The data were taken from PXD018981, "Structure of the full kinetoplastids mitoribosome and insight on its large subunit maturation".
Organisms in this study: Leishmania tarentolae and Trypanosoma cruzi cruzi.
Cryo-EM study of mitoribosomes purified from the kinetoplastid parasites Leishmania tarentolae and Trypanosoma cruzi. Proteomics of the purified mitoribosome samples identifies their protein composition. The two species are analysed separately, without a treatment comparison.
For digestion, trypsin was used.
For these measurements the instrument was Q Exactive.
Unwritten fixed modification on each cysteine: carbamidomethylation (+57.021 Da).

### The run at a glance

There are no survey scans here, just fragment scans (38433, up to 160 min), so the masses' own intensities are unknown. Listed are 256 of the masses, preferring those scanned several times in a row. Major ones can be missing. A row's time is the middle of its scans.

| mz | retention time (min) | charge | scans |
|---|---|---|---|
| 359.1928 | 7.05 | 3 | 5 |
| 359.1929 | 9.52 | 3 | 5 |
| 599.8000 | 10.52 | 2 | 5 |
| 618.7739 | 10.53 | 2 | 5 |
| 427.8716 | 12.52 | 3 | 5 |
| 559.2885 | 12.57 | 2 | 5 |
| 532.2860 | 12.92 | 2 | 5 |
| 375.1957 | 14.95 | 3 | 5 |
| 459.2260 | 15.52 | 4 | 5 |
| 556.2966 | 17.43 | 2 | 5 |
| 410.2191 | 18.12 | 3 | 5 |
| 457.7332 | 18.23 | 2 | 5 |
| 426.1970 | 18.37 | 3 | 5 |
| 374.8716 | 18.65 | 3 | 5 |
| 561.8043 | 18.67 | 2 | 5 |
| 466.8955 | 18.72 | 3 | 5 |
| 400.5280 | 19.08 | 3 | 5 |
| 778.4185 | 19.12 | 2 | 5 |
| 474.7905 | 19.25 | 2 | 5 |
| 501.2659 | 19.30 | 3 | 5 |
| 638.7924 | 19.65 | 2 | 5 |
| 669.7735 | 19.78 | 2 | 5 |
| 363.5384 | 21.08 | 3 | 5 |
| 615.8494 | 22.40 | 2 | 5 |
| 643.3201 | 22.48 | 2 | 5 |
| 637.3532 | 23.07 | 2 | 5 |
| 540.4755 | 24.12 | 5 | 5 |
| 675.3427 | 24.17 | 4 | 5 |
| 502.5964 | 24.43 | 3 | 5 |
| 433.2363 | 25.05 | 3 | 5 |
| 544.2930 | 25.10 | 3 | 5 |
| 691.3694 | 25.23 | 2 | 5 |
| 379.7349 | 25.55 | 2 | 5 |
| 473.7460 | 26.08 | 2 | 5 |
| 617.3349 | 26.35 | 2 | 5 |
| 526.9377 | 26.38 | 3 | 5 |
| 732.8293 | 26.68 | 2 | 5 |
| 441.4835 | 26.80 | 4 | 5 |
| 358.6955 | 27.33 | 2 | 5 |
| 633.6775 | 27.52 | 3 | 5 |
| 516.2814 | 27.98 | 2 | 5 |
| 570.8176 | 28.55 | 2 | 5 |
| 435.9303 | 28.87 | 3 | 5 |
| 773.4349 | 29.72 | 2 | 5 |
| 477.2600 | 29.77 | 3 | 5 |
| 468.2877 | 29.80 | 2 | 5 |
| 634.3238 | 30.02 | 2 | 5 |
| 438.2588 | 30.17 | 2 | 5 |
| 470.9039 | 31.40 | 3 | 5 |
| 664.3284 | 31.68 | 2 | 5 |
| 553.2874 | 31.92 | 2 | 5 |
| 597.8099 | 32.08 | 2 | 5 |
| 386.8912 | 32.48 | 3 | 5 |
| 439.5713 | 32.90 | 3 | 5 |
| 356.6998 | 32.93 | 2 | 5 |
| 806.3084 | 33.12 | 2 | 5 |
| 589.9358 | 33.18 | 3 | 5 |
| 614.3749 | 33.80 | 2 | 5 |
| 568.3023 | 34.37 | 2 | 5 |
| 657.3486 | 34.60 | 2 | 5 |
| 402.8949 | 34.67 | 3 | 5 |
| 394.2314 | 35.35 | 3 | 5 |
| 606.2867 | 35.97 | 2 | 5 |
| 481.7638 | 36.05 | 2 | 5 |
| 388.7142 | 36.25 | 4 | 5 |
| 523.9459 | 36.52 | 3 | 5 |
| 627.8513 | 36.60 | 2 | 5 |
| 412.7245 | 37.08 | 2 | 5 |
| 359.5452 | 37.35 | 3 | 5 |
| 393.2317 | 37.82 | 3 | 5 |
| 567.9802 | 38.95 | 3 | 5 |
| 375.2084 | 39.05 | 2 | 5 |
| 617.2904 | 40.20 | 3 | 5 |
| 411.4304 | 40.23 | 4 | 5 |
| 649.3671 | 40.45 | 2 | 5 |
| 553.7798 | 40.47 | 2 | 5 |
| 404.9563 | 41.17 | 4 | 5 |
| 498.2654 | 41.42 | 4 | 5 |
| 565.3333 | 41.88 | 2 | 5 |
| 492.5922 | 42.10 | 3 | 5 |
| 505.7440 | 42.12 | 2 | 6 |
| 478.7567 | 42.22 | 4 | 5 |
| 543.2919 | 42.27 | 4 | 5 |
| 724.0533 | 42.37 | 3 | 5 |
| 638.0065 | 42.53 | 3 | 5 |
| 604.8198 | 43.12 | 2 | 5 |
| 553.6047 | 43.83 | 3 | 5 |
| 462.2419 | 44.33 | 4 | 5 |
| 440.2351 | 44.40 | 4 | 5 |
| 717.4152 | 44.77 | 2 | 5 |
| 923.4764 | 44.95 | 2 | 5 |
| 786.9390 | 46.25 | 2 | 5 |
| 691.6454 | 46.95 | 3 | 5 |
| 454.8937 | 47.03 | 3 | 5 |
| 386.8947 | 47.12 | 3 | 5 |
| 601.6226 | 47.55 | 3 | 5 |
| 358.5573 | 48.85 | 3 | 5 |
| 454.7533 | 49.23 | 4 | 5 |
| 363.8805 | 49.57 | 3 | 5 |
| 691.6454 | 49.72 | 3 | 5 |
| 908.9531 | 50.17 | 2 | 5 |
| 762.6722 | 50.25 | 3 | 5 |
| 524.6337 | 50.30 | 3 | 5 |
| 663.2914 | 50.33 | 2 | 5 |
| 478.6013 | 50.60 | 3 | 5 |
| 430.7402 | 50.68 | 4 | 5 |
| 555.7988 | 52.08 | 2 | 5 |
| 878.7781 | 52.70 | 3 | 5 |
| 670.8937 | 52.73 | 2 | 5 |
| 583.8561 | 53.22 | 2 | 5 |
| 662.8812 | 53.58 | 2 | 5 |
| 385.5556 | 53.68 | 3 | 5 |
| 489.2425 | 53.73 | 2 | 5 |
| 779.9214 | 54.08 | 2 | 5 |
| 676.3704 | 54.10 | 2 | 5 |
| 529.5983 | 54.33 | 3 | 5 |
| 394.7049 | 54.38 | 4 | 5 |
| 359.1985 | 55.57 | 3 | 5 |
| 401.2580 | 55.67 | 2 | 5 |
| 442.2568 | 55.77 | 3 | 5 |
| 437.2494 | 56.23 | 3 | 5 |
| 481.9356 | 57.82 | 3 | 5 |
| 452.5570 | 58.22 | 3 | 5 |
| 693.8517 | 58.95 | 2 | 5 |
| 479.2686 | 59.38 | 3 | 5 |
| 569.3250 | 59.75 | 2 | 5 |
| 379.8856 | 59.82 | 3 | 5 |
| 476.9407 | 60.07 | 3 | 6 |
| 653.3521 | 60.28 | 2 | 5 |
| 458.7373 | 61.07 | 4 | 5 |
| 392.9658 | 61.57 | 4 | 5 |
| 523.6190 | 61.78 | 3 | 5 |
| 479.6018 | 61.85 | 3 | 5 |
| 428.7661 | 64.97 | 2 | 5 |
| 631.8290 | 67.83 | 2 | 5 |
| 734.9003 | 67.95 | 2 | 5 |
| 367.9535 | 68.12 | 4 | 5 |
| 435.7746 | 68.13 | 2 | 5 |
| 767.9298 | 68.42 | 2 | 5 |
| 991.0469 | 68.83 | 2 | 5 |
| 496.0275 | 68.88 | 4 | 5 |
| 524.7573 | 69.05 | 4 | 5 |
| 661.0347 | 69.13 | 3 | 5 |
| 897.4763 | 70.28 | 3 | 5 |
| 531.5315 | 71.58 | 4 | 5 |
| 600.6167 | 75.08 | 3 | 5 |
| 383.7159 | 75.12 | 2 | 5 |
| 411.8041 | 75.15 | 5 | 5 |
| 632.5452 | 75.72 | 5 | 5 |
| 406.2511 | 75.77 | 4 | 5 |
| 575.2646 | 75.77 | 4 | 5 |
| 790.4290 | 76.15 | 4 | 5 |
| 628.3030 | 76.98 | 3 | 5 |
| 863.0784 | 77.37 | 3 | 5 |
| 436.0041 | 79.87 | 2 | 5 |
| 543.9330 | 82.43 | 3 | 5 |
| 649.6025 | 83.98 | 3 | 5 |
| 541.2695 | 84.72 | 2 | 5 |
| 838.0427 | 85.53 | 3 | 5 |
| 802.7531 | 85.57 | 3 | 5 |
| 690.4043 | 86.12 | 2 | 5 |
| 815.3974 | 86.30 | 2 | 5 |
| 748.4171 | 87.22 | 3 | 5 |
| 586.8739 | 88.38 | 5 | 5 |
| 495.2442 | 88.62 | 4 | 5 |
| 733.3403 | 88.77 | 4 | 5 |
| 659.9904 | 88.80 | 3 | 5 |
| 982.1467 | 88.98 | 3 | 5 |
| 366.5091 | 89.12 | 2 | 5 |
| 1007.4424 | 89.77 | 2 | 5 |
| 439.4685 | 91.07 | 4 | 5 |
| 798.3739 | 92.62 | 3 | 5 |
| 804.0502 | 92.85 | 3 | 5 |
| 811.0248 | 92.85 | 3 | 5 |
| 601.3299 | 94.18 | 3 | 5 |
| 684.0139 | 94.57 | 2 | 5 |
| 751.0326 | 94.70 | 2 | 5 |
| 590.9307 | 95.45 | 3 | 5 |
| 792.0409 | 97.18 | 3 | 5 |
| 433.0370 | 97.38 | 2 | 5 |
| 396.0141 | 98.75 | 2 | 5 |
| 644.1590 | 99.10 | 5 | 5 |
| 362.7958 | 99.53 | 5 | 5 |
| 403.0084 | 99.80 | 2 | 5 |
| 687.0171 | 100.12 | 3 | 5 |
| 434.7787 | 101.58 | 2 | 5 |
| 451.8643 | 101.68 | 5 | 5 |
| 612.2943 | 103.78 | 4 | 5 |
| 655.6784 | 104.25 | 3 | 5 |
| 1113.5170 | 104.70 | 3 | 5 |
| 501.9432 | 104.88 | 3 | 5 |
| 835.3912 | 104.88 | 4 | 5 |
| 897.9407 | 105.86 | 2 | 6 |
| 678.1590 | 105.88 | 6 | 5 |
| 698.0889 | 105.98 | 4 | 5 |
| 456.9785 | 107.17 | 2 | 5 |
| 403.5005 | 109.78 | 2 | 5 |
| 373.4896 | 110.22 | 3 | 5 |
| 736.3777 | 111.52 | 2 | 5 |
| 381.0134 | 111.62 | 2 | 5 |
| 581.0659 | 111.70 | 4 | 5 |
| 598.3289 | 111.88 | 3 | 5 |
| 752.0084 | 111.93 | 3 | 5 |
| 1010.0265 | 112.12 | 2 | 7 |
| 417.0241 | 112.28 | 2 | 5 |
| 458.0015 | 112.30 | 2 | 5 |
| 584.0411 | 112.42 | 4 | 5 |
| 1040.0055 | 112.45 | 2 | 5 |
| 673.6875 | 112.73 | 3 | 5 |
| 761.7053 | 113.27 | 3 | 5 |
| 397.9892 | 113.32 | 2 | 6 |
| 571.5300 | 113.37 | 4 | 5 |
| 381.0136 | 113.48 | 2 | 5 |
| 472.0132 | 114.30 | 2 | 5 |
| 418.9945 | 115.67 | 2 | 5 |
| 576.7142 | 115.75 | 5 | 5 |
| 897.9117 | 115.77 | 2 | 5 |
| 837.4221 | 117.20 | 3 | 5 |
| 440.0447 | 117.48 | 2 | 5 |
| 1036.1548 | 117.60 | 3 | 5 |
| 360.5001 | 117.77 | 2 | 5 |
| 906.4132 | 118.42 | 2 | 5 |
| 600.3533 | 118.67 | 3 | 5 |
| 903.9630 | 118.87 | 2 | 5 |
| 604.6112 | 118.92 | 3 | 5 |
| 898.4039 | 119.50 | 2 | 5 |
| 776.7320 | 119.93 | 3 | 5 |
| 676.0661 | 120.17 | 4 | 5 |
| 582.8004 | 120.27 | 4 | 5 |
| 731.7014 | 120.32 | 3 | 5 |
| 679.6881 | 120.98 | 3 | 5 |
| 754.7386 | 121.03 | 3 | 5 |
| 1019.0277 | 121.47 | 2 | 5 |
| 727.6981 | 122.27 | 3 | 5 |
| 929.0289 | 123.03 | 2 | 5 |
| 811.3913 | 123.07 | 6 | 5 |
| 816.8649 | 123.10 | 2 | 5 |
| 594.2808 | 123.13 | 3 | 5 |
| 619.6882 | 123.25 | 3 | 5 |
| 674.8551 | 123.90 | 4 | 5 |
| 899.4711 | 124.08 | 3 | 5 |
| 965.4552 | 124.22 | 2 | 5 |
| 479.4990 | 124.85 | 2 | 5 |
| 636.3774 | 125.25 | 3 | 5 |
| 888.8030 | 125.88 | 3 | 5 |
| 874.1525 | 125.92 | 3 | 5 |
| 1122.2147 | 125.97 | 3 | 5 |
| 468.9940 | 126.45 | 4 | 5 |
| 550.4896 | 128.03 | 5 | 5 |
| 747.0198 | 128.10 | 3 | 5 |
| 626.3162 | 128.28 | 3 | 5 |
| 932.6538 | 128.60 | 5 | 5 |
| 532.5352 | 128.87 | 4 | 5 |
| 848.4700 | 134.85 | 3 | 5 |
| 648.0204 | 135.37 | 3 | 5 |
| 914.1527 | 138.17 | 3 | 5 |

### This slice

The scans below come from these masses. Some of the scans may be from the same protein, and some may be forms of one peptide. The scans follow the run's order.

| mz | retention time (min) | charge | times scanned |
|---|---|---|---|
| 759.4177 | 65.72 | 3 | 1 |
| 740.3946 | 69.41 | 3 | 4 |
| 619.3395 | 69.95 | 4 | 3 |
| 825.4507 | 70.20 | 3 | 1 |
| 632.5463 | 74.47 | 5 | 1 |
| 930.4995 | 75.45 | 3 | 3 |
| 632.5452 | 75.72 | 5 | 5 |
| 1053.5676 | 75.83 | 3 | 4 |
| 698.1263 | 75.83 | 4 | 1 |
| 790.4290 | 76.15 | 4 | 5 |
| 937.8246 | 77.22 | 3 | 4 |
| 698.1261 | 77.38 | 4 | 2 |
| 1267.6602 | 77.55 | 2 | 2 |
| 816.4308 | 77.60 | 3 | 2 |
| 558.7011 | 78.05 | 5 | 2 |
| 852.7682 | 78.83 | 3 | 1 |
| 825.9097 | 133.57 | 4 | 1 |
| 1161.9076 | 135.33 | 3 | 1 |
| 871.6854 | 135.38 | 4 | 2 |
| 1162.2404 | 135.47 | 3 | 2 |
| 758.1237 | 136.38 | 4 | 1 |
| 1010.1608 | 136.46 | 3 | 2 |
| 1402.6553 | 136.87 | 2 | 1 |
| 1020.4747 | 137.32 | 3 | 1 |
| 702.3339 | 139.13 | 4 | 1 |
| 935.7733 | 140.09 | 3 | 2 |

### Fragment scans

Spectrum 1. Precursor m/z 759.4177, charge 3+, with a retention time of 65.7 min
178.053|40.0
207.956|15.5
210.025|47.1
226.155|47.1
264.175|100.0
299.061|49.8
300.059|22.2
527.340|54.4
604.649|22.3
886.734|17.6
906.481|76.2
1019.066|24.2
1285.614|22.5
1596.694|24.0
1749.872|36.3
Peak identities:
527.340	y4
264.175	y4++
906.481	y17++
1019.066	y19++ +PK
1749.872	b18
226.155	internal PK
Peptide candidates:
#1 APAPKPPQVVTTTTTGSDPRVR | tentative, 60%

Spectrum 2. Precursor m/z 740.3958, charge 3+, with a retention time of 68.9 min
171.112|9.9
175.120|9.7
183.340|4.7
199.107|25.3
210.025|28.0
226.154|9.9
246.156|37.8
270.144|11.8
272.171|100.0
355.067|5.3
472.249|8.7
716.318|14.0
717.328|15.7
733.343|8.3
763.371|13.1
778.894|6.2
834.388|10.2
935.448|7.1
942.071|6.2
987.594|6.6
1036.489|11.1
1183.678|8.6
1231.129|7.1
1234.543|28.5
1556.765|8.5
Peak identities:
175.120	y1 +R
272.171	y2 +P
733.343	y7
834.388	y8 +T
935.448	y9 +T
1036.489	y10 +T
1556.765	y15
778.894	y15++
199.107	b2 +TP
270.144	b3 +A
1183.678	b12
716.318	y7-NH3
171.112	a2
226.154	internal PK
Peptide candidates:
#1 TPAPAPKPPQVVTTTTTGSDPR | good, 90%

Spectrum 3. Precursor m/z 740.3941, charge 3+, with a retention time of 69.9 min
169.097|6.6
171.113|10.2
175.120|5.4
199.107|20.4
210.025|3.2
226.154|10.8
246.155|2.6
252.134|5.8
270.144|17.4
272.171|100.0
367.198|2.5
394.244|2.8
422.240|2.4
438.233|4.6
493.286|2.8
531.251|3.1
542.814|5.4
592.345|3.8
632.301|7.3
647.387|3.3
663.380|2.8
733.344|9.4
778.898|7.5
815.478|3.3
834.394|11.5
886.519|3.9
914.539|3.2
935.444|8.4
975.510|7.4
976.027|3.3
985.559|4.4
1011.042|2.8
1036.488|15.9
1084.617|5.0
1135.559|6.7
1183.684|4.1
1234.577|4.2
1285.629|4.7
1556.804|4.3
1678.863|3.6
The same precursor as scan 2. Recurring here: that scan's b12, y1, y2, y7, y8, y9, y10 and y15++.
Peak identities:
175.120	y1 +R
272.171	y2 +P
531.251	y5 +GSD
632.301	y6 +T
733.344	y7 +T
834.394	y8 +T
935.444	y9 +T
1036.488	y10 +T
1135.559	y11 +V
1556.804	y15
778.898	y15++
975.510	y19++
1011.042	y20++ +A
199.107	b2 +TP
270.144	b3 +A
367.198	b4 +P
438.233	b5 +A
663.380	b7 +PK
985.559	b10 +PPQ
1084.617	b11 +V
542.814	b11++
1183.684	b12 +V
592.345	b12++
252.134	b3-H2O
171.113	a2
169.097	internal PA
226.154	internal PK
394.244	internal PAPK
422.240	internal PPQV
647.387	internal PKPPQV
Peptide candidates:
#1 TPAPAPKPPQVVTTTTTGSDPR | firm, 99%

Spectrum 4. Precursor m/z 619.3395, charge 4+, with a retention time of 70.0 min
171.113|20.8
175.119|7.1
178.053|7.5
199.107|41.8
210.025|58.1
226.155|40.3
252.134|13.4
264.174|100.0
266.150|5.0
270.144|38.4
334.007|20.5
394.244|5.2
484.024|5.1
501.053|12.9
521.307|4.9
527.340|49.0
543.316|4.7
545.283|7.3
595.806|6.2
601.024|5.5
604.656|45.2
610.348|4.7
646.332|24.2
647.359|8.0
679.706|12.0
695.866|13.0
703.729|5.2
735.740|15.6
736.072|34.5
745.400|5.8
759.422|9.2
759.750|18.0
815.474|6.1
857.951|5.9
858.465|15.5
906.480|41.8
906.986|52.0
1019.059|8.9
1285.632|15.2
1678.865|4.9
Compared with scan 2, the neutral mass is about 255.16 Da heavier. Shared peaks include that scan's b2, b3 and y1. Moved by the same mass, divided by the ion's charge: scan 2's y2 to 527.340 (y4 here), y15++ to 906.480 (y17++ here).
Peak identities:
175.119	y1 +R
527.340	y4 +PRV
264.174	y4++
545.283	y10++
595.806	y11++ +T
646.332	y12++ +T
695.866	y13++ +V
745.400	y14++ +V
857.951	y16++ +PQ
906.480	y17++ +P
604.656	y17+++
647.359	y18+++ +K
1019.059	y19++ +P
679.706	y19+++
735.740	y21+++ +PA
759.422	y22+++ +A
199.107	b2 +TP
270.144	b3 +A
252.134	b3-H2O
171.113	a2
226.155	internal PK
266.150	internal PAP
394.244	internal PAPK
521.307	internal PPQVV
736.072	y21+++ iso1
759.750	y22+++ iso1
906.986	y17++ iso1
Peptide candidates:
#1 TPAPAPKPPQVVTTTTTGSDPRVR | firm, 99%

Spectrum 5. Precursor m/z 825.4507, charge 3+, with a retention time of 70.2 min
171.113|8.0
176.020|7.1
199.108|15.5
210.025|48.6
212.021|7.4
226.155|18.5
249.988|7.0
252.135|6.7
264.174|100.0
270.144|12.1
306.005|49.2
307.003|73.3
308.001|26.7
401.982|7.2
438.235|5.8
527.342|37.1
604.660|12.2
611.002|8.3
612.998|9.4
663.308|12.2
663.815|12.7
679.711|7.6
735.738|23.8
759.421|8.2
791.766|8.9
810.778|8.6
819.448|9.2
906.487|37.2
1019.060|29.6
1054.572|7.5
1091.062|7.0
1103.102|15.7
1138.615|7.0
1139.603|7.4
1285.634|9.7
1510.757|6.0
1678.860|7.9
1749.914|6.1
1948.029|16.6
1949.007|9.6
The same neutral mass as scan 4, in a different charge state and at about the same time. Shared peaks include scan 4's b2, b3, y4, y4++, y17++, y19++, y21+++ and y22+++.
Peak identities:
527.342	y4
264.174	y4++
906.487	y17++
1019.060	y19++ +PK
1054.572	y20++ +A
1103.102	y21++ +P
735.738	y21+++
1138.615	y22++ +A
759.421	y22+++
791.766	y23+++ +P
199.108	b2 +TP
270.144	b3 +A
438.235	b5 +PA
252.135	b3-H2O
171.113	a2
819.448	prec-H2O+++
226.155	internal PK
Peptide candidates:
#1 TPAPAPKPPQVVTTTTTGSDPRVR | good, 90%

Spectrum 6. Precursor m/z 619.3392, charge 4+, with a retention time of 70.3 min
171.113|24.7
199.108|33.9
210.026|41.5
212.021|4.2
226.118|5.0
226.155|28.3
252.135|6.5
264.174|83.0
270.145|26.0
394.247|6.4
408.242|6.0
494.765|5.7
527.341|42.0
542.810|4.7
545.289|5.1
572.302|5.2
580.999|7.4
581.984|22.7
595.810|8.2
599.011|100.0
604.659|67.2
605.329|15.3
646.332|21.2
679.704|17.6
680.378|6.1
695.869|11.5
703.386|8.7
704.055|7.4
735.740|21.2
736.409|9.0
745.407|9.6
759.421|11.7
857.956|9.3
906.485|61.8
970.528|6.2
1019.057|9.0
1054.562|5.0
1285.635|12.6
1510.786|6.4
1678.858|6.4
Same precursor as scan 4 and at about the same time. Recurring here: scan 4's y14++, y16++, y17++, y17+++, y19++, y19+++, y21+++ and y22+++.
Peak identities:
527.341	y4
264.174	y4++
494.765	y9++
545.289	y10++ +T
595.810	y11++ +T
646.332	y12++ +T
695.869	y13++ +V
745.407	y14++ +V
857.956	y16++ +PQ
572.302	y16+++
906.485	y17++ +P
604.659	y17+++
970.528	y18++ +K
1019.057	y19++ +P
679.704	y19+++
703.386	y20+++ +A
735.740	y21+++ +P
759.421	y22+++ +A
199.108	b2 +TP
270.145	b3 +A
542.810	b11++
252.135	b3-H2O
171.113	a2
226.118	internal PQ
226.155	internal PK
394.247	internal PAPK
Peptide candidates:
#1 TPAPAPKPPQVVTTTTTGSDPRVR | firm, 99%

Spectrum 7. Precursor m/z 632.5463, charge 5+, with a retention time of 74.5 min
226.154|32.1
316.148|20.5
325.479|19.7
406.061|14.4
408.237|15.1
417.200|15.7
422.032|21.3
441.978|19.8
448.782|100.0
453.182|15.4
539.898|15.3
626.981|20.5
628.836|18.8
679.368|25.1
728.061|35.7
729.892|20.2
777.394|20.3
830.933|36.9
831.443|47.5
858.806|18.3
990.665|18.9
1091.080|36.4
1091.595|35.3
Peak identities:
448.782	y7++
628.836	y11++
679.368	y12++ +T
729.892	y13++ +T
830.933	y15++ +TT
1091.080	y20++
858.806	y24+++
316.148	b3 +SVE
417.200	b4 +T
226.154	internal PK
Peptide candidates:
#1 SVETPAPAPKPPQVVTTTTTGSDPRVRNVR | good, 90%

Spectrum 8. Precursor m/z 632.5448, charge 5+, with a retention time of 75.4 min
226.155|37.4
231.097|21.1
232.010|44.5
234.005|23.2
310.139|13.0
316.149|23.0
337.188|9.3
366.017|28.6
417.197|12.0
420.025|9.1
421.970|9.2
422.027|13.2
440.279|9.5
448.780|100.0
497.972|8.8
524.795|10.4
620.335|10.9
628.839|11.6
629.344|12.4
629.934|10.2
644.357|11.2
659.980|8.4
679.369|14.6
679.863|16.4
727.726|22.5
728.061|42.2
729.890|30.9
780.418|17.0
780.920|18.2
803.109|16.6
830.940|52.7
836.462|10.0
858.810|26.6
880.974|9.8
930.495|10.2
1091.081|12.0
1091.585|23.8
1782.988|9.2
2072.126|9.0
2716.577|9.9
Same precursor as scan 7. The peaks in common include that scan's b4, y7++, y11++, y12++, y13++, y15++, y20++ and y24+++.
Peak identities:
448.780	y7++
628.839	y11++
679.369	y12++ +T
729.890	y13++ +T
780.418	y14++ +T
830.940	y15++ +T
620.335	y17+++ +VV
1091.081	y20++ +PPQ
727.726	y20+++
858.810	y24+++
316.149	b3 +SVE
417.197	b4 +T
226.155	internal PK
231.097	internal ET
337.188	internal PAPA
629.344	y11++ iso1
728.061	y20+++ iso1
780.920	y14++ iso1
1091.585	y20++ iso1
Peptide candidates:
#1 SVETPAPAPKPPQVVTTTTTGSDPRVRNVR | good, 90%

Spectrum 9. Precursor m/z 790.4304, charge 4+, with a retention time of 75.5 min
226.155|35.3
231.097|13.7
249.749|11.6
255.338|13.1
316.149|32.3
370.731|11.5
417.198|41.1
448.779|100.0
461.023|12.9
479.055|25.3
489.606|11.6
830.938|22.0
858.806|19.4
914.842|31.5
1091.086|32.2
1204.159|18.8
The same neutral mass as scan 7, at another charge. Recurring here: scan 7's b3, b4, y7++, y15++, y20++ and y24+++.
Peak identities:
448.779	y7++
830.938	y15++
1091.086	y20++
858.806	y24+++
914.842	y26+++ +PA
316.149	b3 +SVE
417.198	b4 +T
226.155	internal PK
231.097	internal ET
Peptide candidates:
#1 SVETPAPAPKPPQVVTTTTTGSDPRVRNVR | tentative, 60%

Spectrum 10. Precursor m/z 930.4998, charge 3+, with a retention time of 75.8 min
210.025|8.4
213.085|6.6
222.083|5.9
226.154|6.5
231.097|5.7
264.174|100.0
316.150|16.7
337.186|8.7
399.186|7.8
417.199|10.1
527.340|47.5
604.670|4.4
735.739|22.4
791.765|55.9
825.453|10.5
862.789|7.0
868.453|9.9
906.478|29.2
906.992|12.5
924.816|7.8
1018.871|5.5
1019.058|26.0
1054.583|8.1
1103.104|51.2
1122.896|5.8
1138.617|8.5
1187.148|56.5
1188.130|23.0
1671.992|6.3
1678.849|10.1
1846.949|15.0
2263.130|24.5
Compared with scan 5, this peptide measures about 315.15 Da heavier. Shared peaks include that scan's y4, y4++, y17++, y19++, y20++, y21++ and y22++.
Peak identities:
527.340	y4
264.174	y4++
906.478	y17++
1019.058	y19++ +PK
1054.583	y20++ +A
1103.104	y21++ +P
1138.617	y22++ +A
1187.148	y23++ +P
825.453	y24+++ +T
316.150	b3 +SVE
417.199	b4 +T
2263.130	b23
399.186	b4-H2O
924.816	prec-NH3+++
213.085	internal DP
226.154	internal PK
231.097	internal ET
337.186	internal PAPA
Peptide candidates:
#1 SVETPAPAPKPPQVVTTTTTGSDPRVR | good, 90%

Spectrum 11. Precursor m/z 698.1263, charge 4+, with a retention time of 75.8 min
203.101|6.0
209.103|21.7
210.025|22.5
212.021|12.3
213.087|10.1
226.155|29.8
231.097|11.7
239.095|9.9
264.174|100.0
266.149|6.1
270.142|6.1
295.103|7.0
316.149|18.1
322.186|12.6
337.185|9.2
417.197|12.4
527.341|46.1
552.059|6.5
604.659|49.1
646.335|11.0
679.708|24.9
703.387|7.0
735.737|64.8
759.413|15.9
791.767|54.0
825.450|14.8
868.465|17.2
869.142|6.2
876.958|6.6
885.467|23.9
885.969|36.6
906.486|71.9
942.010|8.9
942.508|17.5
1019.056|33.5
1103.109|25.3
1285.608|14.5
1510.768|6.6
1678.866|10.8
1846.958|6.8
The same neutral mass as scan 10, in a different charge state and at about the same time. Recurring here: scan 10's b3, b4, y4, y4++, y17++, y19++, y21++ and y24+++.
Peak identities:
527.341	y4
264.174	y4++
646.335	y12++
906.486	y17++
604.659	y17+++
1019.056	y19++ +PK
679.708	y19+++
703.387	y20+++ +A
1103.109	y21++ +P
735.737	y21+++
759.413	y22+++ +A
791.767	y23+++ +P
825.450	y24+++ +T
868.465	y25+++ +E
316.149	b3 +SVE
417.197	b4 +T
203.101	internal TT
213.087	internal DP
226.155	internal PK
231.097	internal ET
266.149	internal PAP
270.142	internal TPA
337.185	internal PAPA
Peptide candidates:
#1 SVETPAPAPKPPQVVTTTTTGSDPRVR | good, 90%

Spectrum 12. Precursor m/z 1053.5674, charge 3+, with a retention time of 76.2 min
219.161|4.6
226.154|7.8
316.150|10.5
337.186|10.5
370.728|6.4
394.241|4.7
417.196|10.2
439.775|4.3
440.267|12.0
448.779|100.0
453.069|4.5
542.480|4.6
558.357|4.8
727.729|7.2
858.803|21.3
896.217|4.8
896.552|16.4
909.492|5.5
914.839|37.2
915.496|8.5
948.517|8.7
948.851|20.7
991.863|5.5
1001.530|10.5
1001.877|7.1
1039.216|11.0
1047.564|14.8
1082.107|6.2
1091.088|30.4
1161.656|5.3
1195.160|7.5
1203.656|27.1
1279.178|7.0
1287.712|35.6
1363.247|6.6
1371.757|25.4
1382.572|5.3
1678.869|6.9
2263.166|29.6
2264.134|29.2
Same neutral mass as scan 8, in a different charge state. Shared peaks include that scan's b3, b4, y7++ and y20++.
Peak identities:
896.552	y7
448.779	y7++
1091.088	y20++
1203.656	y22++ +PK
1287.712	y24++ +PA
1371.757	y26++ +PA
948.517	y27+++ +T
316.150	b3 +SVE
417.196	b4 +T
2263.166	b23
440.267	y7-NH3++
1195.160	y22-NH3++
1279.178	y24-NH3++
1363.247	y26-NH3++
1047.564	prec-H2O+++
226.154	internal PK
337.186	internal PAPA
394.241	internal PAPK
948.851	y27+++ iso1
Peptide candidates:
#1 SVETPAPAPKPPQVVTTTTTGSDPRVRNVR | tentative, 60%

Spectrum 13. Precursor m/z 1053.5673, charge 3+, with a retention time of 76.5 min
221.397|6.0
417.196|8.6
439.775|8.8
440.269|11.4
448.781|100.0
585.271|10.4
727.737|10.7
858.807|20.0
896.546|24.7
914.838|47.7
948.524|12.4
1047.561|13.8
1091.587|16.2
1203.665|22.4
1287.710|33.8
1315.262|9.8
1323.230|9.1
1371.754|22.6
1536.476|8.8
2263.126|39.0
Against scan 10, the neutral mass is about 369.20 Da heavier. Recurring here: scan 10's b4. Moved by the same mass, divided by the ion's charge: that scan's y4 to 896.546 (y7 here), y4++ to 448.781 (y7++ here), y19++ to 1203.665 (y22++ here), y21++ to 1287.710 (y24++ here), y22++ to 1323.230 (y25++ here).
Peak identities:
896.546	y7
448.781	y7++
1203.665	y22++
1287.710	y24++ +PA
1323.230	y25++ +A
1371.754	y26++ +P
948.524	y27+++ +T
417.196	b4
440.269	y7-NH3++
1047.561	prec-H2O+++
Peptide candidates:
#1 SVETPAPAPKPPQVVTTTTTGSDPRVRNVR | tentative, 60%

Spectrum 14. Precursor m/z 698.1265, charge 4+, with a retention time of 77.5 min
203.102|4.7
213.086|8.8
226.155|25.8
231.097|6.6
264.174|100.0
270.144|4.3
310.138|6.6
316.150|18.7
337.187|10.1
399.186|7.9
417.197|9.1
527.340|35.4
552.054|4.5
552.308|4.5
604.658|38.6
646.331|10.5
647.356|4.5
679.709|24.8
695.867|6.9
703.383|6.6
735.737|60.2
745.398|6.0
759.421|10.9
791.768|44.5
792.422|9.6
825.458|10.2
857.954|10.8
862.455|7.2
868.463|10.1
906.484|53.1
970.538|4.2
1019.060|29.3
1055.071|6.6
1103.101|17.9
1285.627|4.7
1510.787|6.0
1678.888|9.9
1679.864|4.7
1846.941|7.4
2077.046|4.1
The same neutral mass as scan 10, at another charge, but 2 min later. The peaks in common include scan 10's b3, b4, y4, y4++, y17++, y19++, y21++ and y24+++.
Peak identities:
527.340	y4
264.174	y4++
646.331	y12++
695.867	y13++ +V
745.398	y14++ +V
857.954	y16++ +PQ
906.484	y17++ +P
604.658	y17+++
970.538	y18++ +K
647.356	y18+++
1019.060	y19++ +P
679.709	y19+++
703.383	y20+++ +A
1103.101	y21++ +P
735.737	y21+++
759.421	y22+++ +A
791.768	y23+++ +P
825.458	y24+++ +T
868.463	y25+++ +E
316.150	b3 +SVE
417.197	b4 +T
399.186	b4-H2O
203.102	internal TT
213.086	internal DP
226.155	internal PK
231.097	internal ET
270.144	internal TPA
337.187	internal PAPA
Peptide candidates:
#1 SVETPAPAPKPPQVVTTTTTGSDPRVR | firm, 99%

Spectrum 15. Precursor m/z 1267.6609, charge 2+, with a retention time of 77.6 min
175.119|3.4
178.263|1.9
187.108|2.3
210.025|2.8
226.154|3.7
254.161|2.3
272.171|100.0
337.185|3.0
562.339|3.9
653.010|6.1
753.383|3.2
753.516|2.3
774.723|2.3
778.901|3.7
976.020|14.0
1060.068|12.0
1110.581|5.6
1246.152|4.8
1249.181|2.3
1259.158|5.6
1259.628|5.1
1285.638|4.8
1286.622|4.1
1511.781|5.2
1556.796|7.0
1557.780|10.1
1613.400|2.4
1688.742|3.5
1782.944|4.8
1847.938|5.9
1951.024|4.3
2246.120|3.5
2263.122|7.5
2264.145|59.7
Compared with scan 10, the neutral mass is about 255.17 Da lighter. Shared peaks include that scan's b23. Moved by the same mass, divided by the ion's charge: that scan's y4 to 272.171 (y2 here), y17++ to 778.901 (y15++ here).
Peak identities:
175.119	y1 +R
272.171	y2 +P
1556.796	y15
778.901	y15++
187.108	b2 +SV
753.383	b8
2263.122	b23
254.161	y2-H2O
2246.120	b23-NH3
1259.158	prec-NH3++
226.154	internal PK
337.185	internal PAPA
562.339	internal PAPAPK
Peptide candidates:
#1 SVETPAPAPKPPQVVTTTTTGSDPR | tentative, 60%

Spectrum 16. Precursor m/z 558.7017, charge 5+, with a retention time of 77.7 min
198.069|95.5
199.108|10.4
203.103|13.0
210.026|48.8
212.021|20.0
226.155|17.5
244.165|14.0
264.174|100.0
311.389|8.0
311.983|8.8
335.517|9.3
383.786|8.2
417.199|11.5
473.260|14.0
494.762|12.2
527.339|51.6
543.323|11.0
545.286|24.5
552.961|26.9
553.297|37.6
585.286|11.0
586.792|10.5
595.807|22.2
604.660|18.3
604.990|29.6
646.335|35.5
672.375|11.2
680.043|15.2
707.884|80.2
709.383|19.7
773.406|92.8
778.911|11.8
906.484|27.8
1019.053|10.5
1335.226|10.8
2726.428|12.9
The same neutral mass as scan 11, in a different charge state, but 2 min later. Recurring here: that scan's b4, y4, y4++, y12++, y17++, y17+++ and y19++.
Peak identities:
527.339	y4
264.174	y4++
494.762	y9++
545.286	y10++ +T
595.807	y11++ +T
646.335	y12++ +T
906.484	y17++
604.660	y17+++
1019.053	y19++ +PK
417.199	b4
585.286	b6 +PA
604.990	y17+++ iso1
Peptide candidates:
#1 SVETPAPAPKPPQVVTTTTTGSDPRVR | good, 90%

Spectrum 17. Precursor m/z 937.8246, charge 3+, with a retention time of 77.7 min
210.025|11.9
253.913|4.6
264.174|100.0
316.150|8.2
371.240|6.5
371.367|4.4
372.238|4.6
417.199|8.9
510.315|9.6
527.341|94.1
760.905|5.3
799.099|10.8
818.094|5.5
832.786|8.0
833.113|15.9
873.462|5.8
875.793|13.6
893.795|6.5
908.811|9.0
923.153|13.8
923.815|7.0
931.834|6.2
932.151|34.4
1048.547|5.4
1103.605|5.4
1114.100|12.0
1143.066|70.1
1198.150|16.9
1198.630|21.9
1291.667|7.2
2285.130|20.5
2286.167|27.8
Peak identities: no ion series assigned
Peptide candidates: unidentified

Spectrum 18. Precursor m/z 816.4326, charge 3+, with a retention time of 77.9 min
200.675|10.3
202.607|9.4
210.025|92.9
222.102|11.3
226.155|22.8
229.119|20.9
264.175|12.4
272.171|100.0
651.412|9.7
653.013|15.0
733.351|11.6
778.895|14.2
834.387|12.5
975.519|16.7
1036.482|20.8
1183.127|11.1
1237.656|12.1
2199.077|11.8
Relative to scan 2, the neutral mass is about 228.11 Da heavier. The peaks in common include that scan's y2, y7, y8, y10 and y15++.
Peak identities:
272.171	y2 +PR
733.351	y7
834.387	y8 +T
1036.482	y10 +TT
778.895	y15++
975.519	y19++
229.119	b2 +VE
226.155	internal PK
Peptide candidates:
#1 VETPAPAPKPPQVVTTTTTGSDPR | good, 90%

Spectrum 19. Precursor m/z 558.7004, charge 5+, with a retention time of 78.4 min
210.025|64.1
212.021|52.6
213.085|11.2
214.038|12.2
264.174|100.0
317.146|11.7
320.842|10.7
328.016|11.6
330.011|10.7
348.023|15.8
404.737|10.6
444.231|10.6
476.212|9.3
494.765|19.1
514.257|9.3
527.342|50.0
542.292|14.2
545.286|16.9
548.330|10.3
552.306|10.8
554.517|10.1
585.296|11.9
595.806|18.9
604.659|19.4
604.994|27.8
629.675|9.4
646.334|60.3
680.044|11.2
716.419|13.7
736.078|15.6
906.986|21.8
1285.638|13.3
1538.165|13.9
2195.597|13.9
The same precursor as scan 16. Recurring here: scan 16's b6, y4, y4++, y9++, y10++, y11++, y12++ and y17+++.
Peak identities:
527.342	y4
264.174	y4++
444.231	y8++
494.765	y9++ +T
545.286	y10++ +T
595.806	y11++ +T
646.334	y12++ +T
604.659	y17+++
514.257	b5
585.296	b6 +A
604.994	y17+++ iso1
Peptide candidates:
#1 SVETPAPAPKPPQVVTTTTTGSDPRVR | good, 90%

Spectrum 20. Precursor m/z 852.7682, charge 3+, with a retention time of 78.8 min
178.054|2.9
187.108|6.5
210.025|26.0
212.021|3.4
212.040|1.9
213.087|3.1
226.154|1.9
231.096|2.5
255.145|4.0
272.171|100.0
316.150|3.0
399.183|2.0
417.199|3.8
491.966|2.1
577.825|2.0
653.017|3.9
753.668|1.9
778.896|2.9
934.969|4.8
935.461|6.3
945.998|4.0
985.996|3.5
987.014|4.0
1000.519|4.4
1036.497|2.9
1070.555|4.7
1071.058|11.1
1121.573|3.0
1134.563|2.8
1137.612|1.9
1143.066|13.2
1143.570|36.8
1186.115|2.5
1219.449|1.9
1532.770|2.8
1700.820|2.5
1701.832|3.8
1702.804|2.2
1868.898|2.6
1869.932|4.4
Peak identities: no ion series assigned
Peptide candidates: no confident match

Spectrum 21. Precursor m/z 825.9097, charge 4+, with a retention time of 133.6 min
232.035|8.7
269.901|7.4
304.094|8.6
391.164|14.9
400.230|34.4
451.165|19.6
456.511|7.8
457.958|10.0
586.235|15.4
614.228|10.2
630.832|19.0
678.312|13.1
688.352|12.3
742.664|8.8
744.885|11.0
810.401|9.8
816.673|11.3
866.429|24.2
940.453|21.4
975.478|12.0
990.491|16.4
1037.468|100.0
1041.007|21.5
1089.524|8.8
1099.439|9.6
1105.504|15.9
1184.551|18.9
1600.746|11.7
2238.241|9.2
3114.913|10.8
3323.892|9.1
Peak identities:
630.832	y10++
688.352	y11++ +D
744.885	y12++ +I
866.429	y14++ +NE
990.491	y16++ +TF
1041.007	y17++ +T
1105.504	b10
1184.551	b21++
391.164	internal FNE
Peptide candidates:
#1 LKASQNTCAMLTTFNEIDMTPLIEMRNR picked at isotope +2 | good, 90%

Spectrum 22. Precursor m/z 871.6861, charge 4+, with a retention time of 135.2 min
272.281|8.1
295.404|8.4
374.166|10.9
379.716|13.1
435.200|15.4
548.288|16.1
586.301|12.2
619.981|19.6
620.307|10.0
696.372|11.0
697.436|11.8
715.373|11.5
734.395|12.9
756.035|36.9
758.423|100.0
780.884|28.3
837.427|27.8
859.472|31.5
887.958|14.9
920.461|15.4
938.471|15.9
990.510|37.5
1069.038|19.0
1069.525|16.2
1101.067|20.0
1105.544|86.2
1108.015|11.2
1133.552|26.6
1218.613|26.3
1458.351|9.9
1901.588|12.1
Peak identities:
435.200	y3 +EMR
548.288	y4 +I
758.423	y6 +PL
379.716	y6++
859.472	y7 +T
990.510	y8 +M
1105.544	y9 +D
1218.613	y10 +I
697.436	b6
715.373	b13++
780.884	b14++ +M
837.427	b15++ +L
887.958	b16++ +T
938.471	b17++ +T
1069.038	b19++ +FN
1133.552	b20++ +E
756.035	b20+++
Peptide candidates:
#1 IADRLKASQNTCAMLTTFNEIDMTPLIEMR | good, 90%

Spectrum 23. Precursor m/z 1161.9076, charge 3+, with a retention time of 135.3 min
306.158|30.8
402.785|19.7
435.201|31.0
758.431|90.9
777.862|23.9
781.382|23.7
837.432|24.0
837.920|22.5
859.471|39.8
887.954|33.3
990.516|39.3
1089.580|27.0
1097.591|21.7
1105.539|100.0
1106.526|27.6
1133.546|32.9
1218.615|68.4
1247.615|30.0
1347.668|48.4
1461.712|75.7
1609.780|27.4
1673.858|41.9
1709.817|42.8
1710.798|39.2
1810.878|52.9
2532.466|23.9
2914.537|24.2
The same neutral mass as scan 22, at another charge and at about the same time. Shared peaks include that scan's b16++, b20++, y3, y6, y7, y8, y9 and y10.
Peak identities:
306.158	y2 +MR
435.201	y3 +E
758.431	y6 +PLI
859.471	y7 +T
990.516	y8 +M
1105.539	y9 +D
1218.615	y10 +I
1347.668	y11 +E
1461.712	y12 +N
1709.817	y14 +TF
1810.878	y15 +T
1097.591	b10
1673.858	b15
837.432	b15++
887.954	b16++ +T
1133.546	b20++
1247.615	b22++ +ID
Peptide candidates:
#1 IADRLKASQNTCAMLTTFNEIDMTPLIEMR | good, 90%

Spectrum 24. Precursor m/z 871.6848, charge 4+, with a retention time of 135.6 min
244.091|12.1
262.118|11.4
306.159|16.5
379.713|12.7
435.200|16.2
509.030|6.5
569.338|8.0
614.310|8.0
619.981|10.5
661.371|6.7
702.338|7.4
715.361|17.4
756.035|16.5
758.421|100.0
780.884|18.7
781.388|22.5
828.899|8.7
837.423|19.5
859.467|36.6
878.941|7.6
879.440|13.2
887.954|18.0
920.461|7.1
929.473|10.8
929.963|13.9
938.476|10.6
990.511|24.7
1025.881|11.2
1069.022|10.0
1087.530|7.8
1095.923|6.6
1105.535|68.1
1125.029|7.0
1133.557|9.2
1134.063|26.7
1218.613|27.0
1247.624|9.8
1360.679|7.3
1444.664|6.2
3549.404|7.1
Same precursor as scan 22 and at about the same time. Shared peaks include scan 22's b20+++, y3, y6, y6++, y7, y8, y9 and y10.
Peak identities:
306.159	y2 +MR
435.200	y3 +E
661.371	y5 +LI
758.421	y6 +P
379.713	y6++
859.467	y7 +T
990.511	y8 +M
1105.535	y9 +D
1218.613	y10 +I
569.338	b5
715.361	b13++
780.884	b14++ +M
837.423	b15++ +L
887.954	b16++ +T
938.476	b17++ +T
1069.022	b19++ +FN
1133.557	b20++ +E
756.035	b20+++
1087.530	y9-H2O
1444.664	y12-NH3
828.899	b15-NH3++
878.941	b16-H2O++
879.440	b16-NH3++
929.473	b17-H2O++
929.963	b17-NH3++
1125.029	b20-NH3++
244.091	internal NE
262.118	internal FN
781.388	b14++ iso1
Peptide candidates:
#1 IADRLKASQNTCAMLTTFNEIDMTPLIEMR | firm, 99%

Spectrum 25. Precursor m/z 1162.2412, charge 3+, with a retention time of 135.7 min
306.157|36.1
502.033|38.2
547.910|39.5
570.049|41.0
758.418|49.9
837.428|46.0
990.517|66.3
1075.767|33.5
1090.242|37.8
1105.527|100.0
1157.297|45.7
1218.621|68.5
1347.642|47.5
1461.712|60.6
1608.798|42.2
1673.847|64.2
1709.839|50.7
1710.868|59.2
Peak identities:
306.157	y2 +MR
758.418	y6
990.517	y8 +MT
1105.527	y9 +D
1218.621	y10 +I
1347.642	y11 +E
1461.712	y12 +N
1608.798	y13 +F
1709.839	y14 +T
1673.847	b15
837.428	b15++
Peptide candidates:
#1 IADRLKASQNTCAMLTTFNEIDMTPLIEMR picked at isotope +1 | good, 90%

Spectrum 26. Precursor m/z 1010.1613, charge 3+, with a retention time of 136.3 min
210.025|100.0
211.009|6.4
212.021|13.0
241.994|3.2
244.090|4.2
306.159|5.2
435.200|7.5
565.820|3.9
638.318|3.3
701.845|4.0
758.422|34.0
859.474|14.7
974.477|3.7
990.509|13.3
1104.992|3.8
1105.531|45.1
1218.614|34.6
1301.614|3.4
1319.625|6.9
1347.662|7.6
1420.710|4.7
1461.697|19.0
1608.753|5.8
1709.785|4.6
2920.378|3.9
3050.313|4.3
Against scan 23, this peptide measures about 455.24 Da lighter. The peaks in common include that scan's y2, y3, y6, y7, y8, y11 and y12. Moved by the same mass: scan 23's b15 to 1218.614 (b11 here).
Peak identities:
306.159	y2 +MR
435.200	y3 +E
758.422	y6 +PLI
859.474	y7 +T
990.509	y8 +M
1347.662	y11 +EID
1461.697	y12 +N
1608.753	y13 +F
974.477	b9
1105.531	b10 +M
1218.614	b11 +L
1319.625	b12 +T
1420.710	b13 +T
1301.614	b12-H2O
701.845	b13-H2O++
Peptide candidates:
#1 LKASQNTCAMLTTFNEIDMTPLIEMR | good, 90%

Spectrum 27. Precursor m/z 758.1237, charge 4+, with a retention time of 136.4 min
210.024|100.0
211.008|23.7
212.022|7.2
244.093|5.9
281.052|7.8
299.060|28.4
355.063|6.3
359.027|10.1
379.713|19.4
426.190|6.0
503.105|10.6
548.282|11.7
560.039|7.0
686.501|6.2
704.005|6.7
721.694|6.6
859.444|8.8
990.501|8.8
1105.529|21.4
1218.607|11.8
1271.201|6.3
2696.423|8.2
Peak identities:
548.282	y4
379.713	y6++ +PL
990.501	y8 +MT
1105.529	b10
1218.607	b11 +L
Peptide candidates:
#1 LKASQNTCAMLTTFNEIDMTPLIEMR picked at isotope +1 | tentative, 60%

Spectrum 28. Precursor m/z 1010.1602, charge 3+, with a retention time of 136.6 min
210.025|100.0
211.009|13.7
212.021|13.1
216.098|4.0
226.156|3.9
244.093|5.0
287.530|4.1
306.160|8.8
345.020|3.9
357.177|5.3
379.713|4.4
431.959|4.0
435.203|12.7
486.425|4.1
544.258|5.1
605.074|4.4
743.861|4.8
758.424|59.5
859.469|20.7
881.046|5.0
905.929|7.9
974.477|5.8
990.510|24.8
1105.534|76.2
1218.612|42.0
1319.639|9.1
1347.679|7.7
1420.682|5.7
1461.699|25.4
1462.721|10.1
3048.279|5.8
The same precursor as scan 26 and at about the same time. Shared peaks include that scan's b13, y2, y3, y6, y7, y8, y11 and y12.
Peak identities:
306.160	y2 +MR
435.203	y3 +E
758.424	y6 +PLI
379.713	y6++
859.469	y7 +T
990.510	y8 +M
1347.679	y11 +EID
1461.699	y12 +N
974.477	b9
1105.534	b10 +M
1218.612	b11 +L
1319.639	b12 +T
1420.682	b13 +T
905.929	b16++ +FNE
544.258	b10-H2O++
216.098	internal SQ
244.093	internal NE
357.177	internal NEI
Peptide candidates:
#1 LKASQNTCAMLTTFNEIDMTPLIEMR | firm, 99%

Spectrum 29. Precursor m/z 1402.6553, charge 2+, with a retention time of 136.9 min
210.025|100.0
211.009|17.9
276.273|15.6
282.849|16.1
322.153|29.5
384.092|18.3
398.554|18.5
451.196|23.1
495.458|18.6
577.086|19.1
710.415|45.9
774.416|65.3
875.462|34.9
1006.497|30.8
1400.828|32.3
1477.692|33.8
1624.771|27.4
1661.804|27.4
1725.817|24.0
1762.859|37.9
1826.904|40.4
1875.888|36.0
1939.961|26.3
Peak identities:
322.153	y2 +M[Oxidation]R
451.196	y3 +E
774.416	y6 +PLI
875.462	y7 +T
1006.497	y8 +M
1477.692	y12
1624.771	y13 +F
1725.817	y14 +T
1939.961	y16 +LT
710.415	y6-CH4SO
1762.859	y15-CH4SO
Peptide candidates:
#1 ASQNTCAMLTTFNEIDMTPLIEM[Oxidation]R picked at isotope +1 | good, 85%

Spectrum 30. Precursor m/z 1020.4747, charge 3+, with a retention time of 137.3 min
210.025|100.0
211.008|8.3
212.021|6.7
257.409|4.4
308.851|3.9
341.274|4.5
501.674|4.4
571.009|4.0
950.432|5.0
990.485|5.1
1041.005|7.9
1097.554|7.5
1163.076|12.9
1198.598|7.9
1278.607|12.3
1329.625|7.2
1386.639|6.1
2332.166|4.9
Peak identities:
990.485	y16++
1041.005	y17++ +T
1097.554	y18++ +L
1163.076	y19++ +M
1198.598	y20++ +A
1278.607	y21++ +C
1386.639	y23++ +N[Deamidated]T
Peptide candidates:
#1 ASQN[Deamidated]TCAMLTTFNEIDMTPLIEMRNR picked at isotope +1 | good, 85%

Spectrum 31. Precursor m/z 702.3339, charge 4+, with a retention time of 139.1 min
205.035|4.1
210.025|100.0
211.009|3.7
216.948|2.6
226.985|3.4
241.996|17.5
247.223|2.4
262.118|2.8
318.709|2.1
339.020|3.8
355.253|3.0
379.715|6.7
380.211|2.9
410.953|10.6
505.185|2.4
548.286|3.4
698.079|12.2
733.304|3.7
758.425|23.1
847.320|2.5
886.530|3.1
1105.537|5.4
Peak identities:
548.286	y4
758.425	y6 +PL
379.715	y6++
1105.537	y9 +DMT
Peptide candidates:
#1 ASQNTCAM[Oxidation]LTTFNEIDMTPLIEMR picked at isotope +3 | tentative, 50%

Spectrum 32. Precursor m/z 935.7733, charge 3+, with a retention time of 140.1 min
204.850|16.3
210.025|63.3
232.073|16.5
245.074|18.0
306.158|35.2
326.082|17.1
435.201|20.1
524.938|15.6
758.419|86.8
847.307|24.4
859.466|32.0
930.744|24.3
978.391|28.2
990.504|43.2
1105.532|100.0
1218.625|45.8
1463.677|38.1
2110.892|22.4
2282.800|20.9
Peak identities:
306.158	y2 +MR
435.201	y3 +E
758.419	y6 +PLI
859.466	y7 +T
990.504	y8 +M
1105.532	y9 +D
1218.625	y10 +I
232.073	internal CA
Peptide candidates:
#1 ASQNTCAM[Oxidation]LTTFNEIDMTPLIEMR picked at isotope +2 | good, 85%

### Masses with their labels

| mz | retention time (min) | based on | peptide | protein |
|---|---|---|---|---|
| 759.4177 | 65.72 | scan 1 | APAPKPPQVVTTTTTGSDPRVR (uncertain) | dihydrolipoyllysine-residue succinyltransferase (A0A2V2V5E2), if the peptide is right |
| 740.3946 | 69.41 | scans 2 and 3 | TPAPAPKPPQVVTTTTTGSDPR | dihydrolipoyllysine-residue succinyltransferase (A0A2V2V5E2) |
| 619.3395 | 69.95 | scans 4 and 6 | TPAPAPKPPQVVTTTTTGSDPRVR | dihydrolipoyllysine-residue succinyltransferase (A0A2V2V5E2) |
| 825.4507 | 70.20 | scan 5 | TPAPAPKPPQVVTTTTTGSDPRVR | dihydrolipoyllysine-residue succinyltransferase (A0A2V2V5E2) |
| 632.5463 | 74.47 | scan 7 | SVETPAPAPKPPQVVTTTTTGSDPRVRNVR | dihydrolipoyllysine-residue succinyltransferase (A0A2V2V5E2) |
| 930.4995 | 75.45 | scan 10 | SVETPAPAPKPPQVVTTTTTGSDPRVR | dihydrolipoyllysine-residue succinyltransferase (A0A2V2V5E2) |
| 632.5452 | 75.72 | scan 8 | SVETPAPAPKPPQVVTTTTTGSDPRVRNVR | dihydrolipoyllysine-residue succinyltransferase (A0A2V2V5E2) |
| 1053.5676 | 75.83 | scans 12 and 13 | SVETPAPAPKPPQVVTTTTTGSDPRVRNVR (uncertain) | dihydrolipoyllysine-residue succinyltransferase (A0A2V2V5E2), if the peptide is right |
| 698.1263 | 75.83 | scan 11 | SVETPAPAPKPPQVVTTTTTGSDPRVR | dihydrolipoyllysine-residue succinyltransferase (A0A2V2V5E2) |
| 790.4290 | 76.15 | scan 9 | SVETPAPAPKPPQVVTTTTTGSDPRVRNVR (uncertain) | dihydrolipoyllysine-residue succinyltransferase (A0A2V2V5E2), if the peptide is right |
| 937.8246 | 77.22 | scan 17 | no label | - |
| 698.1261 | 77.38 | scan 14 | SVETPAPAPKPPQVVTTTTTGSDPRVR | dihydrolipoyllysine-residue succinyltransferase (A0A2V2V5E2) |
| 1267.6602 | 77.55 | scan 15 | SVETPAPAPKPPQVVTTTTTGSDPR (uncertain) | dihydrolipoyllysine-residue succinyltransferase (A0A2V2V5E2), if the peptide is right |
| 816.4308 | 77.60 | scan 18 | VETPAPAPKPPQVVTTTTTGSDPR | dihydrolipoyllysine-residue succinyltransferase (A0A2V2V5E2) |
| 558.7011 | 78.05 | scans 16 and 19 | SVETPAPAPKPPQVVTTTTTGSDPRVR | dihydrolipoyllysine-residue succinyltransferase (A0A2V2V5E2) |
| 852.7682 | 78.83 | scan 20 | no label | - |
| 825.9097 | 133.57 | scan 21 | LKASQNTCAMLTTFNEIDMTPLIEMRNR picked at isotope +2 | dihydrolipoyllysine-residue succinyltransferase (A0A2V2V5E2) |
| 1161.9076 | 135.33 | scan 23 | IADRLKASQNTCAMLTTFNEIDMTPLIEMR | dihydrolipoyllysine-residue succinyltransferase (A0A2V2V5E2) |
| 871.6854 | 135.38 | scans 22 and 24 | IADRLKASQNTCAMLTTFNEIDMTPLIEMR | dihydrolipoyllysine-residue succinyltransferase (A0A2V2V5E2) |
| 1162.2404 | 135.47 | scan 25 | IADRLKASQNTCAMLTTFNEIDMTPLIEMR picked at isotope +1 | dihydrolipoyllysine-residue succinyltransferase (A0A2V2V5E2) |
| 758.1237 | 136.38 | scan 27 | LKASQNTCAMLTTFNEIDMTPLIEMR picked at isotope +1 (uncertain) | dihydrolipoyllysine-residue succinyltransferase (A0A2V2V5E2), if the peptide is right |
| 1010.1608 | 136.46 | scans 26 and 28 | LKASQNTCAMLTTFNEIDMTPLIEMR | dihydrolipoyllysine-residue succinyltransferase (A0A2V2V5E2) |
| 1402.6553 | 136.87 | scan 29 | ASQNTCAMLTTFNEIDMTPLIEM[Oxidation]R picked at isotope +1 | dihydrolipoyllysine-residue succinyltransferase (A0A2V2V5E2) |
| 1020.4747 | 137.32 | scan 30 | ASQN[Deamidated]TCAMLTTFNEIDMTPLIEMRNR picked at isotope +1 | dihydrolipoyllysine-residue succinyltransferase (A0A2V2V5E2) |
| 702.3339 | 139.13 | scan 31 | ASQNTCAM[Oxidation]LTTFNEIDMTPLIEMR picked at isotope +3 (uncertain) | dihydrolipoyllysine-residue succinyltransferase (A0A2V2V5E2), if the peptide is right |
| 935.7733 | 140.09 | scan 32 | ASQNTCAM[Oxidation]LTTFNEIDMTPLIEMR picked at isotope +2 | dihydrolipoyllysine-residue succinyltransferase (A0A2V2V5E2) |

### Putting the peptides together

- Scans 2, 3, 4, 5, 6, 7, 8, 10, 11, 14, 16, 18, 19, 21, 22, 23, 24, 25, 26, 28, 29, 30 and 32: 10 peptides of dihydrolipoyllysine-residue succinyltransferase (C3747_334g25, A0A2V2V5E2, Trypanosoma cruzi). These scans cover residues 149-178 and 186-217 of its 404 residues. Scans 1, 9, 12, 13, 15, 27 and 31 may belong here too.